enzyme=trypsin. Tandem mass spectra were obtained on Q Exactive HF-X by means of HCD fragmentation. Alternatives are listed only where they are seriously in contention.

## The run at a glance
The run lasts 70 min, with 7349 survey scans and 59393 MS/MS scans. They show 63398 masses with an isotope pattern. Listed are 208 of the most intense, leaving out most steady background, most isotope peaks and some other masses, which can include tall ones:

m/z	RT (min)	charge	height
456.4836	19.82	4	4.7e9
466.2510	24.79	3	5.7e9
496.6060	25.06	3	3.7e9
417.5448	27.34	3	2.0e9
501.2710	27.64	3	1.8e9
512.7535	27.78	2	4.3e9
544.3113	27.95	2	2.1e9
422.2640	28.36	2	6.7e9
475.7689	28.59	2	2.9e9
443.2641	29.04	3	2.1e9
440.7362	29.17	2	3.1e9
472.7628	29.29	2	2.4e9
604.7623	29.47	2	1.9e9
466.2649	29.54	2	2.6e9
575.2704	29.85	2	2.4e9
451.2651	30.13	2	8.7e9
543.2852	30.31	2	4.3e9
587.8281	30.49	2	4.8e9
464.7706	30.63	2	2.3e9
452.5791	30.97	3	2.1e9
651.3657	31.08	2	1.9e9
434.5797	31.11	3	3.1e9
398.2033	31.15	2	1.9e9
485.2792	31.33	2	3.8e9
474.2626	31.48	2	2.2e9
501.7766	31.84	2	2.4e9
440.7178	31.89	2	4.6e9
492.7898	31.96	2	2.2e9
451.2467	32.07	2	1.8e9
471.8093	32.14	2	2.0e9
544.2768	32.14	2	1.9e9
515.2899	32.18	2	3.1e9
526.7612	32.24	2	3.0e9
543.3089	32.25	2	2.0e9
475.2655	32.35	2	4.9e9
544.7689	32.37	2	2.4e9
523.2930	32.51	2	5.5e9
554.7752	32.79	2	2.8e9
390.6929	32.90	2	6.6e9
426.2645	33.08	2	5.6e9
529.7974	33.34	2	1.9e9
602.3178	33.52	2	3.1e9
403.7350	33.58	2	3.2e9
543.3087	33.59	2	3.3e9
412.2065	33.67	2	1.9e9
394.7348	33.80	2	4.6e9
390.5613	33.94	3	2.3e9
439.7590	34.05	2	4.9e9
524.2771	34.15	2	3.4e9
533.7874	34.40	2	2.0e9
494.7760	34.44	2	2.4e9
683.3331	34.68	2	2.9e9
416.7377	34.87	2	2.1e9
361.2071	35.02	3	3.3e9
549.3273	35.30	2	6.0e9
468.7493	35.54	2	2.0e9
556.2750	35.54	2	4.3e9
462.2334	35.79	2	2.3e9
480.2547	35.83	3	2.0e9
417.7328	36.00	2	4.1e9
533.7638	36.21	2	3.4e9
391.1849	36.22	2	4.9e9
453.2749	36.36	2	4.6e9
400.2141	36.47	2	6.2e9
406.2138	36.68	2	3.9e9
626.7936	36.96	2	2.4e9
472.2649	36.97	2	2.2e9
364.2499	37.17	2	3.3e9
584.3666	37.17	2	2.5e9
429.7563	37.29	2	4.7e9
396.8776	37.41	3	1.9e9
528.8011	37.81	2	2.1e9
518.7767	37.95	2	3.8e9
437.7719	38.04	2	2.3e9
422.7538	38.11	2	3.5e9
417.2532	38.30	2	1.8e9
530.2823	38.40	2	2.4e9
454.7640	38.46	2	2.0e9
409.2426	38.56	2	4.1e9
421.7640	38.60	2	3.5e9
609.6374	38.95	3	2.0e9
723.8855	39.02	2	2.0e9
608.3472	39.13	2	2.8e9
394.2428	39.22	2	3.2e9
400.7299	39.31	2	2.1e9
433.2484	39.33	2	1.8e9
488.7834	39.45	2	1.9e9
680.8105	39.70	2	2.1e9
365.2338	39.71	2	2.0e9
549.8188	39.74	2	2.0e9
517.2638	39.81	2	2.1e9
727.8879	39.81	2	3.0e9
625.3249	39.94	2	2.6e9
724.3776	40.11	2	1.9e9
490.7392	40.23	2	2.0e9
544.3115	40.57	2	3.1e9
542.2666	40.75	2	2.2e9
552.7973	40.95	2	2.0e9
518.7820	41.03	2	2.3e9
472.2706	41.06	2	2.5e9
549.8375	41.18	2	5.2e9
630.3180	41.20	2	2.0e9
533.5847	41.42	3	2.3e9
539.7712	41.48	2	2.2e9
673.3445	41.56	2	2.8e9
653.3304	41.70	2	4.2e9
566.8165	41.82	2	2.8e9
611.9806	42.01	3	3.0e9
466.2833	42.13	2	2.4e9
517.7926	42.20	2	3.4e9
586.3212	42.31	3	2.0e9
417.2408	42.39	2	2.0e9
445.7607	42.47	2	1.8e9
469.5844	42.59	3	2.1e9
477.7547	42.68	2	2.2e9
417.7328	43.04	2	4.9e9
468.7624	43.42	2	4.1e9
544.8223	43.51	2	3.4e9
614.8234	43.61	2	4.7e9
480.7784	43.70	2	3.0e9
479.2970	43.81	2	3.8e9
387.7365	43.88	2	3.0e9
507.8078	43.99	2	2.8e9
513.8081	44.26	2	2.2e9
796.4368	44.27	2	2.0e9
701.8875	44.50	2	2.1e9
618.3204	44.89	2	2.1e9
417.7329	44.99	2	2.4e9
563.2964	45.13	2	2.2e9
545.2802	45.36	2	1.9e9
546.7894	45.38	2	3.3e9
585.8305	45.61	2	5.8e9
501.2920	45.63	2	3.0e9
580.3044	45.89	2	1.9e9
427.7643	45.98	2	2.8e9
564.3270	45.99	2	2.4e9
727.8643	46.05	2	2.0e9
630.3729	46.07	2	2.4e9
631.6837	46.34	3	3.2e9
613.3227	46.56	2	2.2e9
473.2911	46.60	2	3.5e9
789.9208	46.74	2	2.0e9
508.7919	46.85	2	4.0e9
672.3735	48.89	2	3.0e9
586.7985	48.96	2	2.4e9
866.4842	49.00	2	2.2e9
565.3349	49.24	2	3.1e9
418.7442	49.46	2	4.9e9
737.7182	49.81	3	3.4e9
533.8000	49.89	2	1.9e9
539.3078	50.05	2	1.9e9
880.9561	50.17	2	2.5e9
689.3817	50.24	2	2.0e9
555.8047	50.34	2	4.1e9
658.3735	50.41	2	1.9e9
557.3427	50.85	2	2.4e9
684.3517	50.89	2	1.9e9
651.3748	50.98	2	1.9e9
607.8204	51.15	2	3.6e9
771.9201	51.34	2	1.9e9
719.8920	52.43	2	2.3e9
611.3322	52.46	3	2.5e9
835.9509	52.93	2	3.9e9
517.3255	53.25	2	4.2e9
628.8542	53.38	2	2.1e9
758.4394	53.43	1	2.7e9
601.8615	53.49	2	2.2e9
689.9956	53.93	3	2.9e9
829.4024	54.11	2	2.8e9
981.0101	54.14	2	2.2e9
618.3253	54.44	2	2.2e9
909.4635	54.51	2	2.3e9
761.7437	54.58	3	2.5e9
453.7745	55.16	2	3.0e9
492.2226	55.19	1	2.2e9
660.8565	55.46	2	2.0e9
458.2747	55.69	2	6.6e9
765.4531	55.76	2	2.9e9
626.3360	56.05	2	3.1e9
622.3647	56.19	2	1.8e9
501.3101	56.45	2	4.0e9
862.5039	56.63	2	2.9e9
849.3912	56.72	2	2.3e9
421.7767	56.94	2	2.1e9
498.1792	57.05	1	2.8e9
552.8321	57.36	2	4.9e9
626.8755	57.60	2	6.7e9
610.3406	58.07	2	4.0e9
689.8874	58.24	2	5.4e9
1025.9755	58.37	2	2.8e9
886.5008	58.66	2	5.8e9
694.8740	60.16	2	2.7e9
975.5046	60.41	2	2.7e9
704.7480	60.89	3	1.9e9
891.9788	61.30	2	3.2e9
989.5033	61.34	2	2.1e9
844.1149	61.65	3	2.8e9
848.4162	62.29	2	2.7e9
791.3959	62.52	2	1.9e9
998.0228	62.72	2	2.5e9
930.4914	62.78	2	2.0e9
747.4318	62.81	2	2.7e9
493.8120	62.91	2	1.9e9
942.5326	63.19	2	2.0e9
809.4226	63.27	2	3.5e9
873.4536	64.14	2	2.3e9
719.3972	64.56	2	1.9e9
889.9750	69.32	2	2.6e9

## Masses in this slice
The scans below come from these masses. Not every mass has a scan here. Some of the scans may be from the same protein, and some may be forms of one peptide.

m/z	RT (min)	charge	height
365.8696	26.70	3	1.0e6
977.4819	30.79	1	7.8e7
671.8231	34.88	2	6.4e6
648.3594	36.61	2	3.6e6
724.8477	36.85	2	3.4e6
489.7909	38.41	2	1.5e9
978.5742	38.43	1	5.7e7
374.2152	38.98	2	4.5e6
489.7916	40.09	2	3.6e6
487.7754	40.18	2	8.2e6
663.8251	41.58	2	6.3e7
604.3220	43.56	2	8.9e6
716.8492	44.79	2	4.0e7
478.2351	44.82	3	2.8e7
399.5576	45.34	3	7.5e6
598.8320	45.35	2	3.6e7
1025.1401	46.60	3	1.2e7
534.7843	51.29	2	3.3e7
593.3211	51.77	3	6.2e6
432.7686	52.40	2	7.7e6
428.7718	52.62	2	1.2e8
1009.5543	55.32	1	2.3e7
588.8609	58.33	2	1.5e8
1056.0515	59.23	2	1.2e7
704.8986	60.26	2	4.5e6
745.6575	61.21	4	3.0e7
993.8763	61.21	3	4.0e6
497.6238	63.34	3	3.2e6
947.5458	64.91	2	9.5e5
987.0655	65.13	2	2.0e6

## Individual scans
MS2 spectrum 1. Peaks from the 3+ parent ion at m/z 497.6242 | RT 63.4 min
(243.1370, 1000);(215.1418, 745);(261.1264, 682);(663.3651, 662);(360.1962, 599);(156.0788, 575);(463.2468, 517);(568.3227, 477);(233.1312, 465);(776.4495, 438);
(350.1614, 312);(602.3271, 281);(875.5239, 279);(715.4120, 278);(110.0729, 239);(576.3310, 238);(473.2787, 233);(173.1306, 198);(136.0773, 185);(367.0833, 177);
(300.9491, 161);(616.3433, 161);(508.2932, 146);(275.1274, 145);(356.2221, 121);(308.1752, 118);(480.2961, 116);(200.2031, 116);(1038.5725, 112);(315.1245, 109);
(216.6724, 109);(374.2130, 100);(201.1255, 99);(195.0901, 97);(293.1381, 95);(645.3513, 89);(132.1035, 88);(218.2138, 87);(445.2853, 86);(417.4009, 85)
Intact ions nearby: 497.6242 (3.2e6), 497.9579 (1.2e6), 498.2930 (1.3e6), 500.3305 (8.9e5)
Top candidate: IEIPYVLSILGHH, 99%
From: Cytochrome ubiquinol oxidase subunit I (KIJ12_03315, A0A9Q3SY38)
Interpreted peaks: 156.0788 = y1 | 293.1381 = y2 | 350.1614 = y3 | 463.2468 = y4 | 576.3310 = y5 | 663.3651 = y6 | 776.4495 = y7 | 875.5239 = y8 | 568.3227 = y10^2 | 243.1370 = b2 | 356.2221 = b3 | 616.3433 = b5 | 715.4120 = b6 | 275.1274 = y2-H2O | 645.3513 = y6-H2O | 215.1418 = a2 | 173.1306 = int. LS-CO | 195.0901 = int. GH | 201.1255 = int. LS | 233.1312 = int. PY-CO | 261.1264 = int. PY | 308.1752 = int. LGH | 360.1962 = int. PYV | 374.2130 = int. IPY | 473.2787 = int. IPYV | 110.0729 = immonium H | 136.0773 = immonium Y

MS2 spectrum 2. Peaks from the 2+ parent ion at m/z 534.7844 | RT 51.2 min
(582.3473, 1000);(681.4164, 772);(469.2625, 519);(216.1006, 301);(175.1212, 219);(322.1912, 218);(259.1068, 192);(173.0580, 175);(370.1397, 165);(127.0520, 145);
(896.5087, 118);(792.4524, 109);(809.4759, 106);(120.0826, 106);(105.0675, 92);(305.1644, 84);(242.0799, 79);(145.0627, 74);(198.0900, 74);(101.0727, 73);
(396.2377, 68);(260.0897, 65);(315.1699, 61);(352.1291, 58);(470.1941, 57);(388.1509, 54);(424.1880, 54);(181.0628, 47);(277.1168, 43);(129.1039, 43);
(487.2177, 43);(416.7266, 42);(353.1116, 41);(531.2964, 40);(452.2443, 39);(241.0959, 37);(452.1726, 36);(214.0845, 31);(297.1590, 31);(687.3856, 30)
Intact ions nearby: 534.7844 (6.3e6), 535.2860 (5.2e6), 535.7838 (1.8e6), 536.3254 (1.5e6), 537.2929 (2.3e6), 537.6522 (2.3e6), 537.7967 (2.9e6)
Top candidate: GDSQVLFFR, 99%
From: Cytochrome ubiquinol oxidase subunit I (KIJ12_03315, A0A9Q3SY38)
Interpreted peaks: 175.1212 = y1 | 322.1912 = y2 | 469.2625 = y3 | 582.3473 = y4 | 681.4164 = y5 | 809.4759 = y6 | 896.5087 = y7 | 173.0580 = b2 | 260.0897 = b3 | 388.1509 = b4 | 487.2177 = b5 | 305.1644 = y2-NH3 | 792.4524 = y6-NH3 | 242.0799 = b3-H2O | 370.1397 = b4-H2O | 470.1941 = b5-NH3 | 145.0627 = a2 | 198.0900 = int. SQ-H2O | 216.1006 = int. SQ | 297.1590 = int. SQV-H2O | 315.1699 = int. SQV | 101.0727 = immonium Q | 120.0826 = immonium F

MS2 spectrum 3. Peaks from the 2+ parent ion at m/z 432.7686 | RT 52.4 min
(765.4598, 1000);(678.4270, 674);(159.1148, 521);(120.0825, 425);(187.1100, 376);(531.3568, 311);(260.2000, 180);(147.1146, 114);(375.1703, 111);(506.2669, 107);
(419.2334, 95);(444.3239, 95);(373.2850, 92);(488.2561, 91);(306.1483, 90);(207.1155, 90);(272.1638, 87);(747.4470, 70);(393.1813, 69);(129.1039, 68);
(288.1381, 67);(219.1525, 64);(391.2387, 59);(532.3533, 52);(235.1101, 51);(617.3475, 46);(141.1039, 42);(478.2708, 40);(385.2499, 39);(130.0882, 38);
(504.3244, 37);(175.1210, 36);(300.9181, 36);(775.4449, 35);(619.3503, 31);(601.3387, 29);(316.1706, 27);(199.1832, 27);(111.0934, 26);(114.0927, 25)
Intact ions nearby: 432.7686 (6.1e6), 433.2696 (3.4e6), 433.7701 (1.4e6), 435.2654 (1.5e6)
Top candidate: VSFSALLK, 99%
From: Cytochrome ubiquinol oxidase subunit I (KIJ12_03315, A0A9Q3SY38)
Interpreted peaks: 147.1146 = y1 | 260.2000 = y2 | 373.2850 = y3 | 444.3239 = y4 | 531.3568 = y5 | 678.4270 = y6 | 765.4598 = y7 | 187.1100 = b2 | 129.1039 = y1-H2O | 130.0882 = y1-NH3 | 747.4470 = y7-H2O | 316.1706 = b3-H2O | 159.1148 = a2 | 207.1155 = int. SF-CO | 235.1101 = int. SF | 272.1638 = int. SAL | 288.1381 = int. FSA-H2O | 306.1483 = int. FSA | 385.2499 = int. SALL | 393.1813 = int. SFSA | 419.2334 = int. FSAL | 120.0825 = immonium F

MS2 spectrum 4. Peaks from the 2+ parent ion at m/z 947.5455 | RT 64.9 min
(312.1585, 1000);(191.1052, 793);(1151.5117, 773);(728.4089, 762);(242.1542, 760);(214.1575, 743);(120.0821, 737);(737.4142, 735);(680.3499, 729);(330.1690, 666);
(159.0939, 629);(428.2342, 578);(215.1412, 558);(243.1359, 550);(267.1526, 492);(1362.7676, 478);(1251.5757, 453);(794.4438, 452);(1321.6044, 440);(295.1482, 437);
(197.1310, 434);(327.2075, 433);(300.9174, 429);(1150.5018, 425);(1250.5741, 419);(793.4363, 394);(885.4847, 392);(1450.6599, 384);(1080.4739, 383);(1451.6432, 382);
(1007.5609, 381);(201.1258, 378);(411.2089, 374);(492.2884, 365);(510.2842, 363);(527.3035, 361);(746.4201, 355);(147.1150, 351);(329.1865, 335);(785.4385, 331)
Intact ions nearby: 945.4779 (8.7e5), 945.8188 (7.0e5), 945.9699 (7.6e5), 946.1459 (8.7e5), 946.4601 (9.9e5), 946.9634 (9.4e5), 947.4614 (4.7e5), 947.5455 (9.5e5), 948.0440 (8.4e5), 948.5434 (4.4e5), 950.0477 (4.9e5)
Top candidate: QLWVQFPHVVVGTLVTA, 40%
From: Cytochrome ubiquinol oxidase subunit I (KIJ12_03315, A0A9Q3SY38), if the peptide is right
Interpreted peaks: 191.1052 = y2 | 242.1542 = b2 | 428.2342 = b3 | 527.3035 = b4 | 746.4201 = b13^2 | 411.2089 = b3-NH3 | 510.2842 = b4-NH3 | 737.4142 = b13-H2O^2 | 794.4438 = b14-NH3^2 | 214.1575 = a2 | 120.0821 = immonium F | 159.0939 = immonium W

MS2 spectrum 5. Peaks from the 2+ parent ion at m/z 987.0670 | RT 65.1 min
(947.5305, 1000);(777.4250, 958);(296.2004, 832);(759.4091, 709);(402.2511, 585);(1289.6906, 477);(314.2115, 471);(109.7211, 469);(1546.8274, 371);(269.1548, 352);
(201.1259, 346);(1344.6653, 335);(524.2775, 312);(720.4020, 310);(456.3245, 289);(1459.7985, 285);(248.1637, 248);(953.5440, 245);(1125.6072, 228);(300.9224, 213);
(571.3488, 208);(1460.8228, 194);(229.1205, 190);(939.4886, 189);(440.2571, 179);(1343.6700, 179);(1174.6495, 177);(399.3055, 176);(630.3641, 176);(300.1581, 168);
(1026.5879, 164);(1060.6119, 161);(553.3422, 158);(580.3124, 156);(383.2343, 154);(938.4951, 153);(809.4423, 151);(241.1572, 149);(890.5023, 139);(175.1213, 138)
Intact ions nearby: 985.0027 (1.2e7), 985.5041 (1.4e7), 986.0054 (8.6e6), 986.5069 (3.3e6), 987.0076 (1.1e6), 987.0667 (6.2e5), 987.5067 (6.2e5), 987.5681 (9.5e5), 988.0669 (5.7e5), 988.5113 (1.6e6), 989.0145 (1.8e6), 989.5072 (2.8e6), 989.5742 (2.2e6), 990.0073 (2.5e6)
Top candidate: ISLLSGIDNIGIGPVFETK, 99%
From: Thiamine-phosphate synthase (thiE, A0A9Q3SXL2)
Interpreted peaks: 248.1637 = y2 | 524.2775 = y4 | 720.4020 = y6 | 777.4250 = y7 | 890.5023 = y8 | 947.5305 = y9 | 1060.6119 = y10 | 1174.6495 = y11 | 1289.6906 = y12 | 1459.7985 = y14 | 1546.8274 = y15 | 201.1259 = b2 | 314.2115 = b3 | 571.3488 = b6 | 1026.5879 = b10 | 759.4091 = y7-H2O | 296.2004 = b3-H2O | 553.3422 = b6-H2O | 229.1205 = int. ID

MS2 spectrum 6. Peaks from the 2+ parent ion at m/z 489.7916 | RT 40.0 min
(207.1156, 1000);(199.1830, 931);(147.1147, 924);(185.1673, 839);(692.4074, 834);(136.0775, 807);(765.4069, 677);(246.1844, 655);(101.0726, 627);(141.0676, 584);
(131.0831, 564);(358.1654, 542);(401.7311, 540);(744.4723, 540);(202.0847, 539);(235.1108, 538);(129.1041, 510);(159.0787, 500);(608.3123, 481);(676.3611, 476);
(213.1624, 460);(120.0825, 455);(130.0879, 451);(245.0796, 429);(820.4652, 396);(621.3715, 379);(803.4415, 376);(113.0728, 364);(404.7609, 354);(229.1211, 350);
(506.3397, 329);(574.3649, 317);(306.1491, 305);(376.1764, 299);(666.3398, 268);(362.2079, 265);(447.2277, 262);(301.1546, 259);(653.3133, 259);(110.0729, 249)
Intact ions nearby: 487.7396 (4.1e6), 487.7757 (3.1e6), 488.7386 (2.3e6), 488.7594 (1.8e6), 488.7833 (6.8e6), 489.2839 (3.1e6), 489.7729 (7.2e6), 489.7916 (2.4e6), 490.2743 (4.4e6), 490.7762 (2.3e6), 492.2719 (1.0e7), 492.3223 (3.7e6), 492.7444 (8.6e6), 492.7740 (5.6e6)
Top candidate: AYAVIVTGGK, 99%
From: Large ribosomal subunit protein bL21 (rplU, A0A9Q3SW71)
Interpreted peaks: 147.1147 = y1 | 362.2079 = y4 | 574.3649 = y6 | 744.4723 = y8 | 235.1108 = b2 | 306.1491 = b3 | 129.1041 = y1-H2O | 130.0879 = y1-NH3 | 207.1156 = a2 | 136.0775 = immonium Y
Probable second peptide in the scan: GTQADFIVK (2+), giving 159.0787 = b2 | 246.1844 = y2 | 506.3397 = y4 | 621.3715 = y5 | 692.4074 = y6 | 820.4652 = y7

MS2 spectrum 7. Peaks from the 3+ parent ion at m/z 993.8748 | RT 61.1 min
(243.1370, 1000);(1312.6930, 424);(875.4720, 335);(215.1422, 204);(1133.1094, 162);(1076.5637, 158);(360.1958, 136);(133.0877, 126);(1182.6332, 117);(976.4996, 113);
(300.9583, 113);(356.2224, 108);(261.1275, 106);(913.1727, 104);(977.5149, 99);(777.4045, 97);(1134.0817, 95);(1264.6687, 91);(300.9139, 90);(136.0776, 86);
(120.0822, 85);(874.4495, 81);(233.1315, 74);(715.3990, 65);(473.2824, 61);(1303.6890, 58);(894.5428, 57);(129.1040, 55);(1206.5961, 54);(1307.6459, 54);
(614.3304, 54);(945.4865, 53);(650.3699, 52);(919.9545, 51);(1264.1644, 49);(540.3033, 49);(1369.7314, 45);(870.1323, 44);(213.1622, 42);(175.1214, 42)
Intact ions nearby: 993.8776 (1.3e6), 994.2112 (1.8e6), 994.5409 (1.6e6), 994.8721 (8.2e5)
Against scan 1, the neutral mass is about 1488.75 Da heavier. The peaks in common include scan 1's b2 and b3. Shifted by that mass, divided by the ion's charge: that scan's y10^2 to 1312.6930 (y25^2 here).
Top candidate: IEIPYVLSILGHHSLTGGDTVGTTELEK, 90%
From: Cytochrome ubiquinol oxidase subunit I (KIJ12_03315, A0A9Q3SY38)
Interpreted peaks: 777.4045 = y7 | 977.5149 = y9 | 1206.5961 = y12 | 1307.6459 = y13 | 919.9545 = y18^2 | 976.4996 = y19^2 | 1076.5637 = y21^2 | 1133.1094 = y22^2 | 1182.6332 = y23^2 | 1264.1644 = y24^2 | 1312.6930 = y25^2 | 243.1370 = b2 | 356.2224 = b3 | 129.1040 = y1-H2O | 1303.6890 = y25-H2O^2 | 215.1422 = a2 | 213.1622 = int. VL | 233.1315 = int. PY-CO | 261.1275 = int. PY | 360.1958 = int. PYV | 473.2824 = int. IPYV | 136.0776 = immonium Y | 1264.6687 = y24^2 iso1

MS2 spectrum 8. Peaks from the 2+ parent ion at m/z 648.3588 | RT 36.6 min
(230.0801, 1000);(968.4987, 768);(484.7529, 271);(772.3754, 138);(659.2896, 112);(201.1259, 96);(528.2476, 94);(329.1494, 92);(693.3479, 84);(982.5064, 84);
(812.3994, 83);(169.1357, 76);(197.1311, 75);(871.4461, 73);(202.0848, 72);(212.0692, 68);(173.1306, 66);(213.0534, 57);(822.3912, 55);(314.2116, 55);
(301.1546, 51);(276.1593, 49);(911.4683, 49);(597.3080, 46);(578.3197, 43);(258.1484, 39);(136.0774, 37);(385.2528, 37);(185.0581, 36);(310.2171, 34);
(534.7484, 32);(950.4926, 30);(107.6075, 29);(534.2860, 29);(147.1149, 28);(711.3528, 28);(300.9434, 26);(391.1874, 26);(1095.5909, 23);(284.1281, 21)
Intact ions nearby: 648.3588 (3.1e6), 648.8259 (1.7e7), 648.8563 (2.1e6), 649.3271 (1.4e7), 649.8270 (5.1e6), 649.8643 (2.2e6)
Top candidate: SLIAVTNPDTHK, 90%
From: Cytochrome ubiquinol oxidase subunit I (KIJ12_03315, A0A9Q3SY38)
Interpreted peaks: 147.1149 = y1 | 597.3080 = y5 | 711.3528 = y6 | 812.3994 = y7 | 911.4683 = y8 | 982.5064 = y9 | 1095.5909 = y10 | 201.1259 = b2 | 314.2116 = b3 | 385.2528 = b4 | 173.1306 = a2

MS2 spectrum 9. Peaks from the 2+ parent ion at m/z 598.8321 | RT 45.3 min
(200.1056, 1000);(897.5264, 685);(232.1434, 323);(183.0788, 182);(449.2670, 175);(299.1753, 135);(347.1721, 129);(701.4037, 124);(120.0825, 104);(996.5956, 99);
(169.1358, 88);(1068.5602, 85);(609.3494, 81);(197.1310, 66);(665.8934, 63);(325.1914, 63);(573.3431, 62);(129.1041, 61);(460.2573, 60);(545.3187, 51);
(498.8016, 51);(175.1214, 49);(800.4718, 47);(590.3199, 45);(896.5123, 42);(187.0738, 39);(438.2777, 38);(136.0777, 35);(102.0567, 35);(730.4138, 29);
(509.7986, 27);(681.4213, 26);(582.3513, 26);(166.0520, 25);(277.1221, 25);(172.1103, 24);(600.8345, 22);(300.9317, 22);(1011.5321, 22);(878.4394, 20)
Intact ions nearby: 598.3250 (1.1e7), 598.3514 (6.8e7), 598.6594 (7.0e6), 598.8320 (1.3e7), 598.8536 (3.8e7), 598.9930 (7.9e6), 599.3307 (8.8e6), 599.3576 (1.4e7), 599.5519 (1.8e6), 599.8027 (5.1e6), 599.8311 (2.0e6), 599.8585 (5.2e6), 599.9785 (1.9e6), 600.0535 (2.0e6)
Compared with scan 2, the neutral mass is about 128.10 Da heavier. Recurring here: that scan's y1, y4, y5 and y7.
Top candidate: KGDSQVLFFR, 90%
From: Cytochrome ubiquinol oxidase subunit I (KIJ12_03315, A0A9Q3SY38)
Interpreted peaks: 175.1214 = y1 | 582.3513 = y4 | 681.4213 = y5 | 896.5123 = y7 | 1011.5321 = y8 | 1068.5602 = y9 | 590.3199 = prec-NH3^2 | 120.0825 = immonium F

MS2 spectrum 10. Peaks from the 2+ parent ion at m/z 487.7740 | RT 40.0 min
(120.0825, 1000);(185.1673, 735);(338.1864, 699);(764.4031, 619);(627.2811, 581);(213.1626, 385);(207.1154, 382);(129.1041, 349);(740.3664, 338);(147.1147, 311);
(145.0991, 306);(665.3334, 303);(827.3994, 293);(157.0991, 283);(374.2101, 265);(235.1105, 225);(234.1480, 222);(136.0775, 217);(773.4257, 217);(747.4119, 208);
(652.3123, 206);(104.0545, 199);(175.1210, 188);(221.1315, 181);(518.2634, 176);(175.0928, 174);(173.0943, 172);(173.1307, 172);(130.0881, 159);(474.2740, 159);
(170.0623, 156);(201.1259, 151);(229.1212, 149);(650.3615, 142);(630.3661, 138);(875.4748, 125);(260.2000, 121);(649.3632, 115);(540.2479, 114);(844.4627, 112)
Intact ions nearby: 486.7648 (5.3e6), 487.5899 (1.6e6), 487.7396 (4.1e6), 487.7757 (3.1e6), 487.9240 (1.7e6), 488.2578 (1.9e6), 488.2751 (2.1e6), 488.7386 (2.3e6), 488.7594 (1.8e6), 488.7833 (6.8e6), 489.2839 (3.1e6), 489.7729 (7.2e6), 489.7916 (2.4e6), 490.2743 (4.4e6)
Top candidate: VGAPFVEGAK, 99%
From: Large ribosomal subunit protein bL21 (rplU, A0A9Q3SW71)
Interpreted peaks: 147.1147 = y1 | 650.3615 = y6 | 747.4119 = y7 | 374.2101 = y7^2 | 875.4748 = y9 | 157.0991 = b2 | 130.0881 = y1-NH3 | 201.1259 = y2-NH3 | 129.1041 = a2 | 120.0825 = immonium F

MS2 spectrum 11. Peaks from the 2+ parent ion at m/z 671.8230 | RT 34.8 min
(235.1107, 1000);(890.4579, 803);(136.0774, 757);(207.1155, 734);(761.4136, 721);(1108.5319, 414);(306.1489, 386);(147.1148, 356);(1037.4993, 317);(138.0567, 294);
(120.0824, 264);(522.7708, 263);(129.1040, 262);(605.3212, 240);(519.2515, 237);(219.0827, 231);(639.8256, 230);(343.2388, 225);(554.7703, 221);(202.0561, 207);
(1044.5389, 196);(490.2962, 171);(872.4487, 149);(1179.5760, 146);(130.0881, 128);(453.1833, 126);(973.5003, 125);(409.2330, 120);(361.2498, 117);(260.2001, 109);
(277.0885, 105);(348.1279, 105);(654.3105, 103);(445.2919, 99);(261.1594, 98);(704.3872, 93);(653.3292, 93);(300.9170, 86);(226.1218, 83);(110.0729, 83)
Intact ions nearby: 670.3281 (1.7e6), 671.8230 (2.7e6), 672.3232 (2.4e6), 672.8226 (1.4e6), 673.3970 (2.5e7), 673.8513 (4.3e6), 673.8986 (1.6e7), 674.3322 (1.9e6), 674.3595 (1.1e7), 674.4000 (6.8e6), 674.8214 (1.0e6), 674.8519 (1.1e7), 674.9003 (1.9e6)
Top candidate: YAAM[Oxidation]EGVDETIK, 99%
From: Cytochrome ubiquinol oxidase subunit I (KIJ12_03315, A0A9Q3SY38)
Interpreted peaks: 147.1148 = y1 | 260.2001 = y2 | 361.2498 = y3 | 490.2962 = y4 | 605.3212 = y5 | 704.3872 = y6 | 761.4136 = y7 | 890.4579 = y8 | 1037.4993 = y9 | 519.2515 = y9^2 | 1108.5319 = y10 | 554.7703 = y10^2 | 1179.5760 = y11 | 235.1107 = b2 | 306.1489 = b3 | 453.1833 = b4 | 129.1040 = y1-H2O | 130.0881 = y1-NH3 | 343.2388 = y3-H2O | 872.4487 = y8-H2O | 973.5003 = y9-CH4SO | 1044.5389 = y10-CH4SO | 522.7708 = y10-CH4SO^2 | 207.1155 = a2 | 639.8256 = prec-CH4SO^2 | 219.0827 = int. AM[Oxidation] | 277.0885 = int. M[Oxidation]E | 348.1279 = int. AM[Oxidation]E | 136.0774 = immonium Y

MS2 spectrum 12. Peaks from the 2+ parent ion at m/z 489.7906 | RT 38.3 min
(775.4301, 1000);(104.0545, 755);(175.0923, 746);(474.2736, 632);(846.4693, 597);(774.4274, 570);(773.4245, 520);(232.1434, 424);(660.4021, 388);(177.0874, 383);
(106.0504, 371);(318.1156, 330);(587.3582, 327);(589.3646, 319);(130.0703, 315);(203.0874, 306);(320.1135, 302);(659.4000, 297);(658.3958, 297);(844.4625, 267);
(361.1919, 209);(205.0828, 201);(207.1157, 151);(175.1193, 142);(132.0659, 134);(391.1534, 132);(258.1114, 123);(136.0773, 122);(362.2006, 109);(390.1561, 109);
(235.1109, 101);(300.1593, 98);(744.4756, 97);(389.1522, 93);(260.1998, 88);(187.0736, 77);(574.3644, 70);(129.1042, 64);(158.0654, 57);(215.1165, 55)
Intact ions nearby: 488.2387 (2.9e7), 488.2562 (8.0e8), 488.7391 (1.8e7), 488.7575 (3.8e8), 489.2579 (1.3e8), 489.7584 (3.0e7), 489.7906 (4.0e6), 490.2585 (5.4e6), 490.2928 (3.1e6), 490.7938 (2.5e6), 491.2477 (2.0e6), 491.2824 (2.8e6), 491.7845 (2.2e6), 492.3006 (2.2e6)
Same precursor as scan 6, but 2 min earlier. Recurring here: scan 6's b2, y4, y6 and y8.
Top candidate: AYAVIVTGGK, 90%
From: Large ribosomal subunit protein bL21 (rplU, A0A9Q3SW71)
Interpreted peaks: 362.2006 = y4 | 574.3644 = y6 | 744.4756 = y8 | 235.1109 = b2 | 775.4301 = b8 | 129.1042 = y1-H2O | 207.1157 = a2 | 136.0773 = immonium Y
Probable second peptide in the scan: MADAIIEGR (2+), giving 175.1193 = y1 | 203.0874 = b2 | 232.1434 = y2 | 318.1156 = b3 | 389.1522 = b4 | 474.2736 = y4 | 587.3582 = y5 | 658.3958 = y6 | 773.4245 = y7 | 844.4625 = y8

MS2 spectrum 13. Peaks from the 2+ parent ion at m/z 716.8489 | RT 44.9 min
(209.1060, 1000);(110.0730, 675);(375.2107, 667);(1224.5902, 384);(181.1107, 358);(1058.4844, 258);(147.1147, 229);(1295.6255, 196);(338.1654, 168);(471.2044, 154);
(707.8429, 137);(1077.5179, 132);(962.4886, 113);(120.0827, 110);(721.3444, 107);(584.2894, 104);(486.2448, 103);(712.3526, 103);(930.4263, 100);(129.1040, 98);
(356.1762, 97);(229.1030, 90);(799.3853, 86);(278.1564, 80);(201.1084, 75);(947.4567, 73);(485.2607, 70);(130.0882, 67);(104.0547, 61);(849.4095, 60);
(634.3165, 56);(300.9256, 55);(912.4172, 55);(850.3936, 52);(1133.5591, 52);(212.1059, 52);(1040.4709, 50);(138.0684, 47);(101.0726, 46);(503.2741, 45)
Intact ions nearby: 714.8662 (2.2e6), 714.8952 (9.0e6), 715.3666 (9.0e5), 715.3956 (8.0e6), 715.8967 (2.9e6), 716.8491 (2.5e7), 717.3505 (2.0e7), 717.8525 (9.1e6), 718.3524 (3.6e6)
Top candidate: HAFDLQSMQPMK, 99%
From: Cytochrome ubiquinol oxidase subunit I (KIJ12_03315, A0A9Q3SY38)
Interpreted peaks: 147.1147 = y1 | 278.1564 = y2 | 375.2107 = y3 | 503.2741 = y4 | 634.3165 = y5 | 721.3444 = y6 | 849.4095 = y7 | 962.4886 = y8 | 1077.5179 = y9 | 1224.5902 = y10 | 1295.6255 = y11 | 209.1060 = b2 | 356.1762 = b3 | 471.2044 = b4 | 584.2894 = b5 | 712.3526 = b6 | 799.3853 = b7 | 930.4263 = b8 | 1058.4844 = b9 | 129.1040 = y1-H2O | 130.0882 = y1-NH3 | 485.2607 = y4-H2O | 486.2448 = y4-NH3 | 338.1654 = b3-H2O | 912.4172 = b8-H2O | 1040.4709 = b9-H2O | 181.1107 = a2 | 707.8429 = prec-H2O^2 | 201.1084 = int. PM-CO | 229.1030 = int. PM | 101.0726 = immonium Q | 104.0547 = immonium M | 110.0730 = immonium H | 120.0827 = immonium F

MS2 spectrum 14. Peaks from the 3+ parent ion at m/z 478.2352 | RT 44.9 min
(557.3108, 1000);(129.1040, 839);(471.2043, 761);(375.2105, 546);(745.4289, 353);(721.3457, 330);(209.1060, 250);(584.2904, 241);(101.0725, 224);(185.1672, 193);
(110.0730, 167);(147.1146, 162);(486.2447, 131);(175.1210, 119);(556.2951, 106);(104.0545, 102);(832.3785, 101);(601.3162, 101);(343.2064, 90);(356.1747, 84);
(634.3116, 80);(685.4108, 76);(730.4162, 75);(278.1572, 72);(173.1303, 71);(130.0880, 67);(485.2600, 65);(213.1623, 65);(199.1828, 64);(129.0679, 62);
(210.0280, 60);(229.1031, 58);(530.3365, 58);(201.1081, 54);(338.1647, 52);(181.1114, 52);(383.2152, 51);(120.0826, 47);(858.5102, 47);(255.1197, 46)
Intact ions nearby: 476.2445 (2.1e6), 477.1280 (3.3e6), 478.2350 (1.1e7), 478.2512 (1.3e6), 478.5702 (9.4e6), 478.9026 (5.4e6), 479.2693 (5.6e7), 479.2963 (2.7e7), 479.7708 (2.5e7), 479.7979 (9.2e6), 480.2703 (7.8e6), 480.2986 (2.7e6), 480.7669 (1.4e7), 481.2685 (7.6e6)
Same neutral mass as scan 13, in a different charge state and at about the same time. Recurring here: scan 13's b3, b4, b5, y1, y2, y3, y5 and y6.
Top candidate: HAFDLQSMQPMK, 99%
From: Cytochrome ubiquinol oxidase subunit I (KIJ12_03315, A0A9Q3SY38)
Interpreted peaks: 147.1146 = y1 | 278.1572 = y2 | 375.2105 = y3 | 634.3116 = y5 | 721.3457 = y6 | 209.1060 = b2 | 356.1747 = b3 | 471.2043 = b4 | 584.2904 = b5 | 129.1040 = y1-H2O | 130.0880 = y1-NH3 | 485.2600 = y4-H2O | 486.2447 = y4-NH3 | 832.3785 = y7-NH3 | 338.1647 = b3-H2O | 181.1114 = a2 | 556.2951 = a5 | 201.1081 = int. PM-CO | 229.1031 = int. PM | 101.0725 = immonium Q | 104.0545 = immonium M | 110.0730 = immonium H | 120.0826 = immonium F

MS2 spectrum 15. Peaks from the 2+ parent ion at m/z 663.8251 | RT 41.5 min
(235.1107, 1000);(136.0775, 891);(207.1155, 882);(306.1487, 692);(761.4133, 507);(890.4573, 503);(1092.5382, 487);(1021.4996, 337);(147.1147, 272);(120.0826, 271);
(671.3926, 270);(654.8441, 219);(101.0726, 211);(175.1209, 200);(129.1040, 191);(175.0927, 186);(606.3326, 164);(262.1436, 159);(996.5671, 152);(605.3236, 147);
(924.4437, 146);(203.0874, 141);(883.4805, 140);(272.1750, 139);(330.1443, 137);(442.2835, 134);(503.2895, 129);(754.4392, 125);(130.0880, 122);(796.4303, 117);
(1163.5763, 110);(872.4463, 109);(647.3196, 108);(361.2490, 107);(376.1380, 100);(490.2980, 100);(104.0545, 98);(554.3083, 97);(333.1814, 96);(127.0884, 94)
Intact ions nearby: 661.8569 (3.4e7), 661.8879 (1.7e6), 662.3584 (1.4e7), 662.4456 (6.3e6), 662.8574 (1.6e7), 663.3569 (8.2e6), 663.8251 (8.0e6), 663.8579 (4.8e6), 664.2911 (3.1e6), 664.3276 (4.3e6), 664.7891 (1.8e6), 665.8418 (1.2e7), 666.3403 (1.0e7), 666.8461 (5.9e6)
Against scan 11, this peptide measures about 16.00 Da lighter. The peaks in common include that scan's b2, b3, y1, y3, y4, y5, y7 and y8. Moved by the same mass: that scan's y9 to 1021.4996, y10 to 1092.5382, y11 to 1163.5763.
Top candidate: YAAMEGVDETIK, 99%
From: Cytochrome ubiquinol oxidase subunit I (KIJ12_03315, A0A9Q3SY38)
Interpreted peaks: 147.1147 = y1 | 361.2490 = y3 | 490.2980 = y4 | 605.3236 = y5 | 761.4133 = y7 | 890.4573 = y8 | 1021.4996 = y9 | 1092.5382 = y10 | 1163.5763 = y11 | 235.1107 = b2 | 306.1487 = b3 | 129.1040 = y1-H2O | 130.0880 = y1-NH3 | 872.4463 = y8-H2O | 207.1155 = a2 | 175.0927 = int. AM-CO | 203.0874 = int. AM | 104.0545 = immonium M | 136.0775 = immonium Y

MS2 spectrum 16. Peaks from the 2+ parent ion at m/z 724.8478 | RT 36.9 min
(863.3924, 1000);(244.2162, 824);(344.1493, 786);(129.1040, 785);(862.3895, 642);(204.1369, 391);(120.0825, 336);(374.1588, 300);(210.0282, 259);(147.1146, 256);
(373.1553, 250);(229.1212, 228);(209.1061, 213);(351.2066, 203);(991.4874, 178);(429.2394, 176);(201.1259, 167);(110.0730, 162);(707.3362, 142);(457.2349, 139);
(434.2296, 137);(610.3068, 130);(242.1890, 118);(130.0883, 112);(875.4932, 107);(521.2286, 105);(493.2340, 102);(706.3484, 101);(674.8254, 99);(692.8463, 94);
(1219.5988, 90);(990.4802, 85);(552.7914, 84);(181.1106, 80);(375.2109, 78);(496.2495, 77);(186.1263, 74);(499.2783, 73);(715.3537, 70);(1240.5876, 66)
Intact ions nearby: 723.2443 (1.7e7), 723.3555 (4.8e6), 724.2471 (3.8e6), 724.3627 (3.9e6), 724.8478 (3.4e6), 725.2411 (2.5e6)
Against scan 14, the neutral mass is about 16.00 Da heavier. Recurring here: that scan's b2, y1 and y3.
Top candidate: HAFDLQSM[Oxidation]QPMK, 85%
From: Cytochrome ubiquinol oxidase subunit I (KIJ12_03315, A0A9Q3SY38)
Interpreted peaks: 147.1146 = y1 | 375.2109 = y3 | 1240.5876 = y10 | 209.1061 = b2 | 129.1040 = y1-H2O | 130.0883 = y1-NH3 | 181.1106 = a2 | 110.0730 = immonium H | 120.0825 = immonium F

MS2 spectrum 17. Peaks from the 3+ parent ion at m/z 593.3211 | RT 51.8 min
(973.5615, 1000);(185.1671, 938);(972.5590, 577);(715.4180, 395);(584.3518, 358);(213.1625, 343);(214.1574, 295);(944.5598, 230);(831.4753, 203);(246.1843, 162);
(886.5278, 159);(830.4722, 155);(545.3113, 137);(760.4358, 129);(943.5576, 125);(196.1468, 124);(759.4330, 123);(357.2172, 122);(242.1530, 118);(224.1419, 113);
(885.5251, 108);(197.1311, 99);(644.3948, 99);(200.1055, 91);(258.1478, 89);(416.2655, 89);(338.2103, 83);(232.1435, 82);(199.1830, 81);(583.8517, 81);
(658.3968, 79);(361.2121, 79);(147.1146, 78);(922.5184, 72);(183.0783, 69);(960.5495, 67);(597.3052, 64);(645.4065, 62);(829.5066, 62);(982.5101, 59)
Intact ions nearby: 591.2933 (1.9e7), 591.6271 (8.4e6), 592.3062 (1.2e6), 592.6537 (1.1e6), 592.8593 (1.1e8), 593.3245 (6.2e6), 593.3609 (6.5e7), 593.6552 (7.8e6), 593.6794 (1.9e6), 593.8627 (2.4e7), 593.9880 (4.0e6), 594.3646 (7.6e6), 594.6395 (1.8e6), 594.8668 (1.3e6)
Compared with scan 8, this peptide measures about 482.24 Da heavier. Shared peaks include that scan's y1, y5 and y9.
Top candidate: AQPWSLIAVTNPDTHK, 90%
From: Cytochrome ubiquinol oxidase subunit I (KIJ12_03315, A0A9Q3SY38)
Interpreted peaks: 147.1146 = y1 | 597.3052 = y5 | 982.5101 = y9 | 200.1055 = b2 | 183.0783 = b2-NH3

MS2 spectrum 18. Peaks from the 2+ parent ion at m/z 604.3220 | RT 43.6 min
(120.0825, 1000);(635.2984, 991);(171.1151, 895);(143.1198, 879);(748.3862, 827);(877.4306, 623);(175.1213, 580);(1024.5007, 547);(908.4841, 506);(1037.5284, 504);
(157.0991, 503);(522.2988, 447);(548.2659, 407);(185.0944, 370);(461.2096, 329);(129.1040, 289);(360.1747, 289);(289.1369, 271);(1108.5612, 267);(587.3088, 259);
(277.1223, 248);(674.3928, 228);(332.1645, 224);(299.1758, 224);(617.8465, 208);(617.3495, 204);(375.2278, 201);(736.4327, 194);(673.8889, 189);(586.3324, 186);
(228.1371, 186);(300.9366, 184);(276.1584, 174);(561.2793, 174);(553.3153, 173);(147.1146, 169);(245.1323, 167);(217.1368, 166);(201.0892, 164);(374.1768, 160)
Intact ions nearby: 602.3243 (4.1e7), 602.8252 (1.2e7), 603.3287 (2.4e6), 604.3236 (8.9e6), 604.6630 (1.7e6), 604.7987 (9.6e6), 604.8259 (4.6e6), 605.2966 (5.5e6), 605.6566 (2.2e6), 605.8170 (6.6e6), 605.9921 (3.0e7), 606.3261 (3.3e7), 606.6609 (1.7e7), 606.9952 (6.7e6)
Top candidate: VAEGDTIFVEK, 99%
From: Large ribosomal subunit protein bL21 (rplU, A0A9Q3SW71)
Interpreted peaks: 147.1146 = y1 | 276.1584 = y2 | 375.2278 = y3 | 522.2988 = y4 | 736.4327 = y6 | 908.4841 = y8 | 1037.5284 = y9 | 1108.5612 = y10 | 171.1151 = b2 | 129.1040 = y1-H2O | 143.1198 = a2 | 120.0825 = immonium F
Probable second peptide in the scan: SPFELSGGQMR (2+), giving 175.1213 = y1 | 185.0944 = b2 | 332.1645 = b3 | 461.2096 = b4 | 548.2659 = y5 | 635.2984 = y6 | 748.3862 = y7 | 877.4306 = y8 | 1024.5007 = y9

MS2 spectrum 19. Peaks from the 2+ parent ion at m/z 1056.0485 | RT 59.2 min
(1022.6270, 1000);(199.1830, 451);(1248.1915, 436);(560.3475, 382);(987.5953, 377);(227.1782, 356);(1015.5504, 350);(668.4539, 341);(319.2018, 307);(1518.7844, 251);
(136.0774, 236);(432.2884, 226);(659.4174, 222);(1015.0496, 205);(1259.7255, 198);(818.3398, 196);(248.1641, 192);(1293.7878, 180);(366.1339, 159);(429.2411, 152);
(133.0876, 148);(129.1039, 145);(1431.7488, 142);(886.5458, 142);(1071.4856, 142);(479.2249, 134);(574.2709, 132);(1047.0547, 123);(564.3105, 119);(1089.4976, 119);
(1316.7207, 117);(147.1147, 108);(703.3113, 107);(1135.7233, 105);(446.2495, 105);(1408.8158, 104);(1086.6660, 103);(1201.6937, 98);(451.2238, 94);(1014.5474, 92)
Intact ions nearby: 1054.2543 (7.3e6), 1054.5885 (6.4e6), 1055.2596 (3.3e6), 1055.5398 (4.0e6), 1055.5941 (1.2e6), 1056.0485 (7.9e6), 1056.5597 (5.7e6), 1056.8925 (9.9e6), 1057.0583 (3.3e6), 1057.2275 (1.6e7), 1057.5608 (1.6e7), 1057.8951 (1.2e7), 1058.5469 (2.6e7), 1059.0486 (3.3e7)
Top candidate: ILSDYSDDDVTNLVQLATK as its M+1 isotope, 99%
From: Transcriptional regulator, MarR family (C122C_0017, A0ABM9V5H5)
Interpreted peaks: 147.1147 = y1 | 248.1641 = y2 | 319.2018 = y3 | 432.2884 = y4 | 560.3475 = y5 | 659.4174 = y6 | 886.5458 = y8 | 987.5953 = y9 | 1086.6660 = y10 | 1201.6937 = y11 | 1316.7207 = y12 | 1431.7488 = y13 | 1518.7844 = y14 | 227.1782 = b2 | 429.2411 = b4 | 129.1039 = y1-H2O | 199.1830 = a2 | 366.1339 = int. SDY | 136.0774 = immonium Y

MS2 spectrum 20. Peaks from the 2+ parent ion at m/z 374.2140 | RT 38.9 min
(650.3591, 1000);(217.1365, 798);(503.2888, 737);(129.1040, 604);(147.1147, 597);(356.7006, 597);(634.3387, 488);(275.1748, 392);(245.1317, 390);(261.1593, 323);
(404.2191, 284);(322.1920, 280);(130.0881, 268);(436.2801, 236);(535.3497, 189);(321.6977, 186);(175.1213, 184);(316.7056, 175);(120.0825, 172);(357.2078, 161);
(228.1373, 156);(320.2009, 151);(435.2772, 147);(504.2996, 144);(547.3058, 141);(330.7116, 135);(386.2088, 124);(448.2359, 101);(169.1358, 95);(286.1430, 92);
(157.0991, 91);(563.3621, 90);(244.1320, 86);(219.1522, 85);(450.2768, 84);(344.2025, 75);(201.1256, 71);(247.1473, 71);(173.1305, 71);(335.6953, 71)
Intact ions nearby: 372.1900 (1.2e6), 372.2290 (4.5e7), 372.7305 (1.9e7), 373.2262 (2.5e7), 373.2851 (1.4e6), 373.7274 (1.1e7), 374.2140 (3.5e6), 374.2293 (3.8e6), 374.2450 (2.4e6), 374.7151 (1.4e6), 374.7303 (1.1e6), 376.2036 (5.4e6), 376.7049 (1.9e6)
Top candidate: PFVEGAK, 90%
From: Large ribosomal subunit protein bL21 (rplU, A0A9Q3SW71)
Interpreted peaks: 147.1147 = y1 | 275.1748 = y3 | 404.2191 = y4 | 503.2888 = y5 | 650.3591 = y6 | 245.1317 = b2 | 344.2025 = b3 | 129.1040 = y1-H2O | 130.0881 = y1-NH3 | 201.1256 = y2-NH3 | 386.2088 = y4-H2O | 217.1365 = a2 | 219.1522 = int. FV-CO | 247.1473 = int. FV | 286.1430 = int. VEG | 120.0825 = immonium F

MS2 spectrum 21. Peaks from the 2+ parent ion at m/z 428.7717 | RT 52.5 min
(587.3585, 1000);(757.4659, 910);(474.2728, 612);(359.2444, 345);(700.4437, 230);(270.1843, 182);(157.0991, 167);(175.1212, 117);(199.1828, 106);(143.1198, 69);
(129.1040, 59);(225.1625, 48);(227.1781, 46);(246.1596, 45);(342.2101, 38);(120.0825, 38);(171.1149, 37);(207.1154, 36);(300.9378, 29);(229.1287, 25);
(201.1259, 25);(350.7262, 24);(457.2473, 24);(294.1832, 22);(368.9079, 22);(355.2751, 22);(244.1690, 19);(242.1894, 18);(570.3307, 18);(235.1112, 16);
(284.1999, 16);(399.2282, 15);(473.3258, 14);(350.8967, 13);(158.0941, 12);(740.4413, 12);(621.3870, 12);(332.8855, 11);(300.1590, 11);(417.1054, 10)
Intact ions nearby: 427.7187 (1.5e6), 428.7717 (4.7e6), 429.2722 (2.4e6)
Top candidate: VGILDLAR, 99%
From: Cytochrome ubiquinol oxidase subunit I (KIJ12_03315, A0A9Q3SY38)
Interpreted peaks: 175.1212 = y1 | 246.1596 = y2 | 359.2444 = y3 | 474.2728 = y4 | 587.3585 = y5 | 294.1832 = y5^2 | 700.4437 = y6 | 350.7262 = y6^2 | 757.4659 = y7 | 157.0991 = b2 | 270.1843 = b3 | 158.0941 = y1-NH3 | 457.2473 = y4-NH3 | 570.3307 = y5-NH3 | 342.2101 = y6-NH3^2 | 740.4413 = y7-NH3 | 129.1040 = a2 | 242.1894 = a3 | 143.1198 = int. GI-CO | 171.1149 = int. GI | 199.1828 = int. IL-CO | 227.1781 = int. IL | 284.1999 = int. GIL | 300.1590 = int. DLA | 399.2282 = int. GILD

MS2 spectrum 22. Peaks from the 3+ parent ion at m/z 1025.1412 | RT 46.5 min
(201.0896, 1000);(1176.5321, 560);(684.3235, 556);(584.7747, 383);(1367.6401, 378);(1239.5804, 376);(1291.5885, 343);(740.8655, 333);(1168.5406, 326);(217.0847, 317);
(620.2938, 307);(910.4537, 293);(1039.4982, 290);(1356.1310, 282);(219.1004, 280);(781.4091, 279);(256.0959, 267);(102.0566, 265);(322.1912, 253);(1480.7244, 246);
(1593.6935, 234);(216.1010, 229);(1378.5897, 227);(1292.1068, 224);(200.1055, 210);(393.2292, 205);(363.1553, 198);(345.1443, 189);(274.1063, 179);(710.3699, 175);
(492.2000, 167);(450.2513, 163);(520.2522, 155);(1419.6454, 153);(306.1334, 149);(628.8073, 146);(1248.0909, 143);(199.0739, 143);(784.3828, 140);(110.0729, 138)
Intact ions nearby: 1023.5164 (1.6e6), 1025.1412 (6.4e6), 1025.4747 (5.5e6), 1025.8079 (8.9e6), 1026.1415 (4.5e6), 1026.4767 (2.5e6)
Top candidate: ALHAGPYAEEEAQLSQSDPYSHLSEGSEA, 99%
From: Cytochrome ubiquinol oxidase subunit I (KIJ12_03315, A0A9Q3SY38)
Interpreted peaks: 219.1004 = y2 | 306.1334 = y3 | 363.1553 = y4 | 492.2000 = y5 | 1176.5321 = y11 | 1378.5897 = y13 | 1593.6935 = y15 | 322.1912 = b3 | 393.2292 = b4 | 450.2513 = b5 | 710.3699 = b7 | 781.4091 = b8 | 910.4537 = b9 | 1039.4982 = b10 | 520.2522 = b10^2 | 1168.5406 = b11 | 584.7747 = b11^2 | 1239.5804 = b12 | 620.2938 = b12^2 | 1367.6401 = b13 | 684.3235 = b13^2 | 1480.7244 = b14 | 740.8655 = b14^2 | 784.3828 = b15^2 | 1248.0909 = b23^2 | 1356.1310 = b25^2 | 201.0896 = y2-H2O | 345.1443 = y4-H2O | 1419.6454 = b27-NH3^2 | 199.0739 = int. SE-H2O | 200.1055 = int. AQ | 216.1010 = int. SQ | 217.0847 = int. SE | 256.0959 = int. SEG-H2O | 274.1063 = int. SEG | 102.0566 = immonium E | 110.0729 = immonium H

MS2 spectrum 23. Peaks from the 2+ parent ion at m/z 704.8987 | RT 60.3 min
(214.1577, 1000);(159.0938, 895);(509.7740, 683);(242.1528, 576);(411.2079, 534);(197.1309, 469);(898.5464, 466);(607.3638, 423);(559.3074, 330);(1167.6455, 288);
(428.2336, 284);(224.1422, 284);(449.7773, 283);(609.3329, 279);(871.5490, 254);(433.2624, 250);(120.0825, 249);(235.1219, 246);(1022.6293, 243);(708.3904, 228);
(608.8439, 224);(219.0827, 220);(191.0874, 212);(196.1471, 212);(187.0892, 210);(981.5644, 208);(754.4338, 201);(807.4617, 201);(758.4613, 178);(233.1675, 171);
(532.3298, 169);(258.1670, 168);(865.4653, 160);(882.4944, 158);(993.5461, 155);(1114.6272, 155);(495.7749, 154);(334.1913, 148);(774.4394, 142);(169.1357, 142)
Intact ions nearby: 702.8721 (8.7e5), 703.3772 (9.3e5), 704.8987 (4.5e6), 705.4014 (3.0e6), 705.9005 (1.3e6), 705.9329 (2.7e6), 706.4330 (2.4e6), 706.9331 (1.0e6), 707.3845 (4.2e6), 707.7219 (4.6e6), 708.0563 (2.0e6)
Top candidate: QLWVQFPHVVVG, 90%
From: Cytochrome ubiquinol oxidase subunit I (KIJ12_03315, A0A9Q3SY38)
Interpreted peaks: 607.3638 = y6 | 754.4338 = y7 | 882.4944 = y8 | 981.5644 = y9 | 1167.6455 = y10 | 242.1528 = b2 | 428.2336 = b3 | 865.4653 = y8-NH3 | 224.1422 = b2-H2O | 411.2079 = b3-NH3 | 509.7740 = b8-H2O^2 | 559.3074 = b9-H2O^2 | 608.8439 = b10-H2O^2 | 609.3329 = b10-NH3^2 | 214.1577 = a2 | 235.1219 = int. PH | 334.1913 = int. PHV | 433.2624 = int. PHVV | 532.3298 = int. PHVVV | 120.0825 = immonium F | 159.0938 = immonium W

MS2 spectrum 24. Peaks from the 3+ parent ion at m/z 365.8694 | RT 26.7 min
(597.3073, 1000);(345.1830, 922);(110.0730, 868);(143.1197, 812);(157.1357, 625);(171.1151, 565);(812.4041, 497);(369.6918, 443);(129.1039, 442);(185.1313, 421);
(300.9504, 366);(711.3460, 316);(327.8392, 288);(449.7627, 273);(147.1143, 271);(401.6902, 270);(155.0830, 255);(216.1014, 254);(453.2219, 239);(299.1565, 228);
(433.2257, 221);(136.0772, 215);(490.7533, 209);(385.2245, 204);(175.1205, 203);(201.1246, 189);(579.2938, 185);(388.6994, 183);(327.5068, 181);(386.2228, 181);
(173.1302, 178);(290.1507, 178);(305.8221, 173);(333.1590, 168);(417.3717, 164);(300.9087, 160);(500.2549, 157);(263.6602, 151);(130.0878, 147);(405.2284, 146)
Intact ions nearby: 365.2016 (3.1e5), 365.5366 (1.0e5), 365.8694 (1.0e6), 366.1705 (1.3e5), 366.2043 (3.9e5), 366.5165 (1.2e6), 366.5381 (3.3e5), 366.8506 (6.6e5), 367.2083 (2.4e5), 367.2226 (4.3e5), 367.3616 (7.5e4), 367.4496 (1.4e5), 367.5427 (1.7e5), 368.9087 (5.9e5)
Relative to scan 8, the neutral mass is about 200.12 Da lighter. Shared peaks include scan 8's y1, y5, y6 and y7. Shifted by that mass: scan 8's b4 to 185.1313 (b2 here).
Top candidate: IAVTNPDTHK, 99%
From: Cytochrome ubiquinol oxidase subunit I (KIJ12_03315, A0A9Q3SY38)
Interpreted peaks: 147.1143 = y1 | 385.2245 = y3 | 500.2549 = y4 | 597.3073 = y5 | 299.1565 = y5^2 | 711.3460 = y6 | 812.4041 = y7 | 185.1313 = b2 | 129.1039 = y1-H2O | 130.0878 = y1-NH3 | 579.2938 = y5-H2O | 290.1507 = y5-H2O^2 | 157.1357 = a2 | 110.0730 = immonium H

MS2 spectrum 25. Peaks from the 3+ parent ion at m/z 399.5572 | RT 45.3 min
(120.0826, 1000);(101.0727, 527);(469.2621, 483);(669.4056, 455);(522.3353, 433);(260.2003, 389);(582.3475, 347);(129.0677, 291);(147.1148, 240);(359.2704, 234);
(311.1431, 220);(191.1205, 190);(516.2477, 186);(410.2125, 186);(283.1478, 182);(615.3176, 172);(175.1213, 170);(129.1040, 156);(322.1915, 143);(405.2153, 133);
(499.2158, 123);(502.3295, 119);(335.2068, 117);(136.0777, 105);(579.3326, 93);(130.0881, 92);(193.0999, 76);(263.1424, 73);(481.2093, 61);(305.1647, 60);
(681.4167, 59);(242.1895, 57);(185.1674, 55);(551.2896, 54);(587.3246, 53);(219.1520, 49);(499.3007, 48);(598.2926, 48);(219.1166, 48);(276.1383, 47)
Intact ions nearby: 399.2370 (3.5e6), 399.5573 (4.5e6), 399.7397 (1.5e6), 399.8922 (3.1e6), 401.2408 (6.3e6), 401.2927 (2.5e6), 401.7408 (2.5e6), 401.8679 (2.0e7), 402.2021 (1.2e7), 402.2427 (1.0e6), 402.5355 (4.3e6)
Same neutral mass as scan 9, in a different charge state and at about the same time. Recurring here: that scan's y1, y4 and y5.
Top candidate: KGDSQVLFFR, 99%
From: Cytochrome ubiquinol oxidase subunit I (KIJ12_03315, A0A9Q3SY38)
Interpreted peaks: 175.1213 = y1 | 322.1915 = y2 | 469.2621 = y3 | 582.3475 = y4 | 681.4167 = y5 | 516.2477 = b5 | 615.3176 = b6 | 305.1647 = y2-NH3 | 499.2158 = b5-NH3 | 598.2926 = b6-NH3 | 587.3246 = a6 | 101.0727 = immonium Q | 120.0826 = immonium F
Probable second peptide in the scan: GAFYVLK (2+), giving 129.0677 = b2 | 147.1148 = y1 | 260.2003 = y2 | 276.1383 = b3 | 359.2704 = y3 | 522.3353 = y4 | 669.4056 = y5

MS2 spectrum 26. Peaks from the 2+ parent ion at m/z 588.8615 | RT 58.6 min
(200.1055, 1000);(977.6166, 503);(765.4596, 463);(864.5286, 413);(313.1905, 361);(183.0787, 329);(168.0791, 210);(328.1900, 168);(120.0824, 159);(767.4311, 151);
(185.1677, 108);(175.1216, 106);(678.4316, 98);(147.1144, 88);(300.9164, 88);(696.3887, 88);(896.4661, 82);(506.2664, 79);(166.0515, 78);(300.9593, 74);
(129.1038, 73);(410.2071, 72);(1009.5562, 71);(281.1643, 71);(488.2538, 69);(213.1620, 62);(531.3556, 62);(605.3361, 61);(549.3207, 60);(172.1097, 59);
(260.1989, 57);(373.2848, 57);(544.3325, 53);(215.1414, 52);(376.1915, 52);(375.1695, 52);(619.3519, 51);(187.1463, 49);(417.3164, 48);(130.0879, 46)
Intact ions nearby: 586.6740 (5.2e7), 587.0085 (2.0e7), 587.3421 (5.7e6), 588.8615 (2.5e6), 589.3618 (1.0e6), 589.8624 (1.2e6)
Relative to scan 3, this peptide measures about 312.19 Da heavier. Recurring here: scan 3's y1, y2, y3, y5, y6 and y7.
Top candidate: AQLVSFSALLK, 99%
From: Cytochrome ubiquinol oxidase subunit I (KIJ12_03315, A0A9Q3SY38)
Interpreted peaks: 147.1144 = y1 | 260.1989 = y2 | 373.2848 = y3 | 531.3556 = y5 | 678.4316 = y6 | 765.4596 = y7 | 864.5286 = y8 | 977.6166 = y9 | 200.1055 = b2 | 313.1905 = b3 | 129.1038 = y1-H2O | 130.0879 = y1-NH3 | 544.3325 = y10-H2O^2 | 183.0787 = b2-NH3 | 172.1097 = a2 | 185.1677 = int. LV-CO | 213.1620 = int. LV | 120.0824 = immonium F

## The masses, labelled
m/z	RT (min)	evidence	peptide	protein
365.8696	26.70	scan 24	IAVTNPDTHK	Cytochrome ubiquinol oxidase subunit I (A0A9Q3SY38)
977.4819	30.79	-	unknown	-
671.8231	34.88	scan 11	YAAM[Oxidation]EGVDETIK	Cytochrome ubiquinol oxidase subunit I (A0A9Q3SY38)
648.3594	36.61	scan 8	SLIAVTNPDTHK	Cytochrome ubiquinol oxidase subunit I (A0A9Q3SY38)
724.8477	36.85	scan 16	HAFDLQSM[Oxidation]QPMK	Cytochrome ubiquinol oxidase subunit I (A0A9Q3SY38)
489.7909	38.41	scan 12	AYAVIVTGGK	rplU
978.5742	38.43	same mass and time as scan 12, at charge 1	AYAVIVTGGK	rplU
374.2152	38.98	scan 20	PFVEGAK	rplU
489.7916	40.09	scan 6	AYAVIVTGGK	rplU
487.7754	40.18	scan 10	VGAPFVEGAK	rplU
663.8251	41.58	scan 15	YAAMEGVDETIK	Cytochrome ubiquinol oxidase subunit I (A0A9Q3SY38)
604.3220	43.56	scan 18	VAEGDTIFVEK	rplU
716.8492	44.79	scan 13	HAFDLQSMQPMK	Cytochrome ubiquinol oxidase subunit I (A0A9Q3SY38)
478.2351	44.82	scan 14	HAFDLQSMQPMK	Cytochrome ubiquinol oxidase subunit I (A0A9Q3SY38)
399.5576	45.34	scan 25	KGDSQVLFFR	Cytochrome ubiquinol oxidase subunit I (A0A9Q3SY38)
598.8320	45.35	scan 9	KGDSQVLFFR	Cytochrome ubiquinol oxidase subunit I (A0A9Q3SY38)
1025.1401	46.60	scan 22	ALHAGPYAEEEAQLSQSDPYSHLSEGSEA	Cytochrome ubiquinol oxidase subunit I (A0A9Q3SY38)
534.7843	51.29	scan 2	GDSQVLFFR	Cytochrome ubiquinol oxidase subunit I (A0A9Q3SY38)
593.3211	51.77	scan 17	AQPWSLIAVTNPDTHK	Cytochrome ubiquinol oxidase subunit I (A0A9Q3SY38)
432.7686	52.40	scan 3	VSFSALLK	Cytochrome ubiquinol oxidase subunit I (A0A9Q3SY38)
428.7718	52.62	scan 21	VGILDLAR	Cytochrome ubiquinol oxidase subunit I (A0A9Q3SY38)
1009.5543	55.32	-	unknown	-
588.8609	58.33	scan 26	AQLVSFSALLK	Cytochrome ubiquinol oxidase subunit I (A0A9Q3SY38)
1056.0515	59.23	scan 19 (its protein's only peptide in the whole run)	ILSDYSDDDVTNLVQLATK as its M+1 isotope	Transcriptional regulator, MarR family (A0ABM9V5H5) (rests on one peptide)
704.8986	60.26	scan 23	QLWVQFPHVVVG	Cytochrome ubiquinol oxidase subunit I (A0A9Q3SY38)
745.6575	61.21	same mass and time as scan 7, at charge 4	IEIPYVLSILGHHSLTGGDTVGTTELEK	Cytochrome ubiquinol oxidase subunit I (A0A9Q3SY38)
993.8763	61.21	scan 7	IEIPYVLSILGHHSLTGGDTVGTTELEK	Cytochrome ubiquinol oxidase subunit I (A0A9Q3SY38)
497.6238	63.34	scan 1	IEIPYVLSILGHH	Cytochrome ubiquinol oxidase subunit I (A0A9Q3SY38)
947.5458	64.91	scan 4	QLWVQFPHVVVGTLVTA (only a guess)	Cytochrome ubiquinol oxidase subunit I (A0A9Q3SY38), if the peptide is right
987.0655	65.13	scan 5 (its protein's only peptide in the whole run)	ISLLSGIDNIGIGPVFETK	thiE (rests on one peptide)

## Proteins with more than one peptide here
- Scans 1, 2, 3, 7, 8, 9, 11, 13, 14, 15, 16, 17, 21, 22, 23, 24, 25 and 26: 14 peptides of Cytochrome ubiquinol oxidase subunit I (KIJ12_03315, A0A9Q3SY38). These scans cover residues 5-12, 169-179, 182-193, 215-224, 248-271, 279-294, 299-326 and 462-490 of its 490 residues. Scan 4 may belong here too.
- Scans 6, 10, 12, 18 and 20: 4 peptides of Large ribosomal subunit protein bL21 (rplU, A0A9Q3SW71). These scans cover residues 2-11, 15-25 and 46-55 of its 99 residues.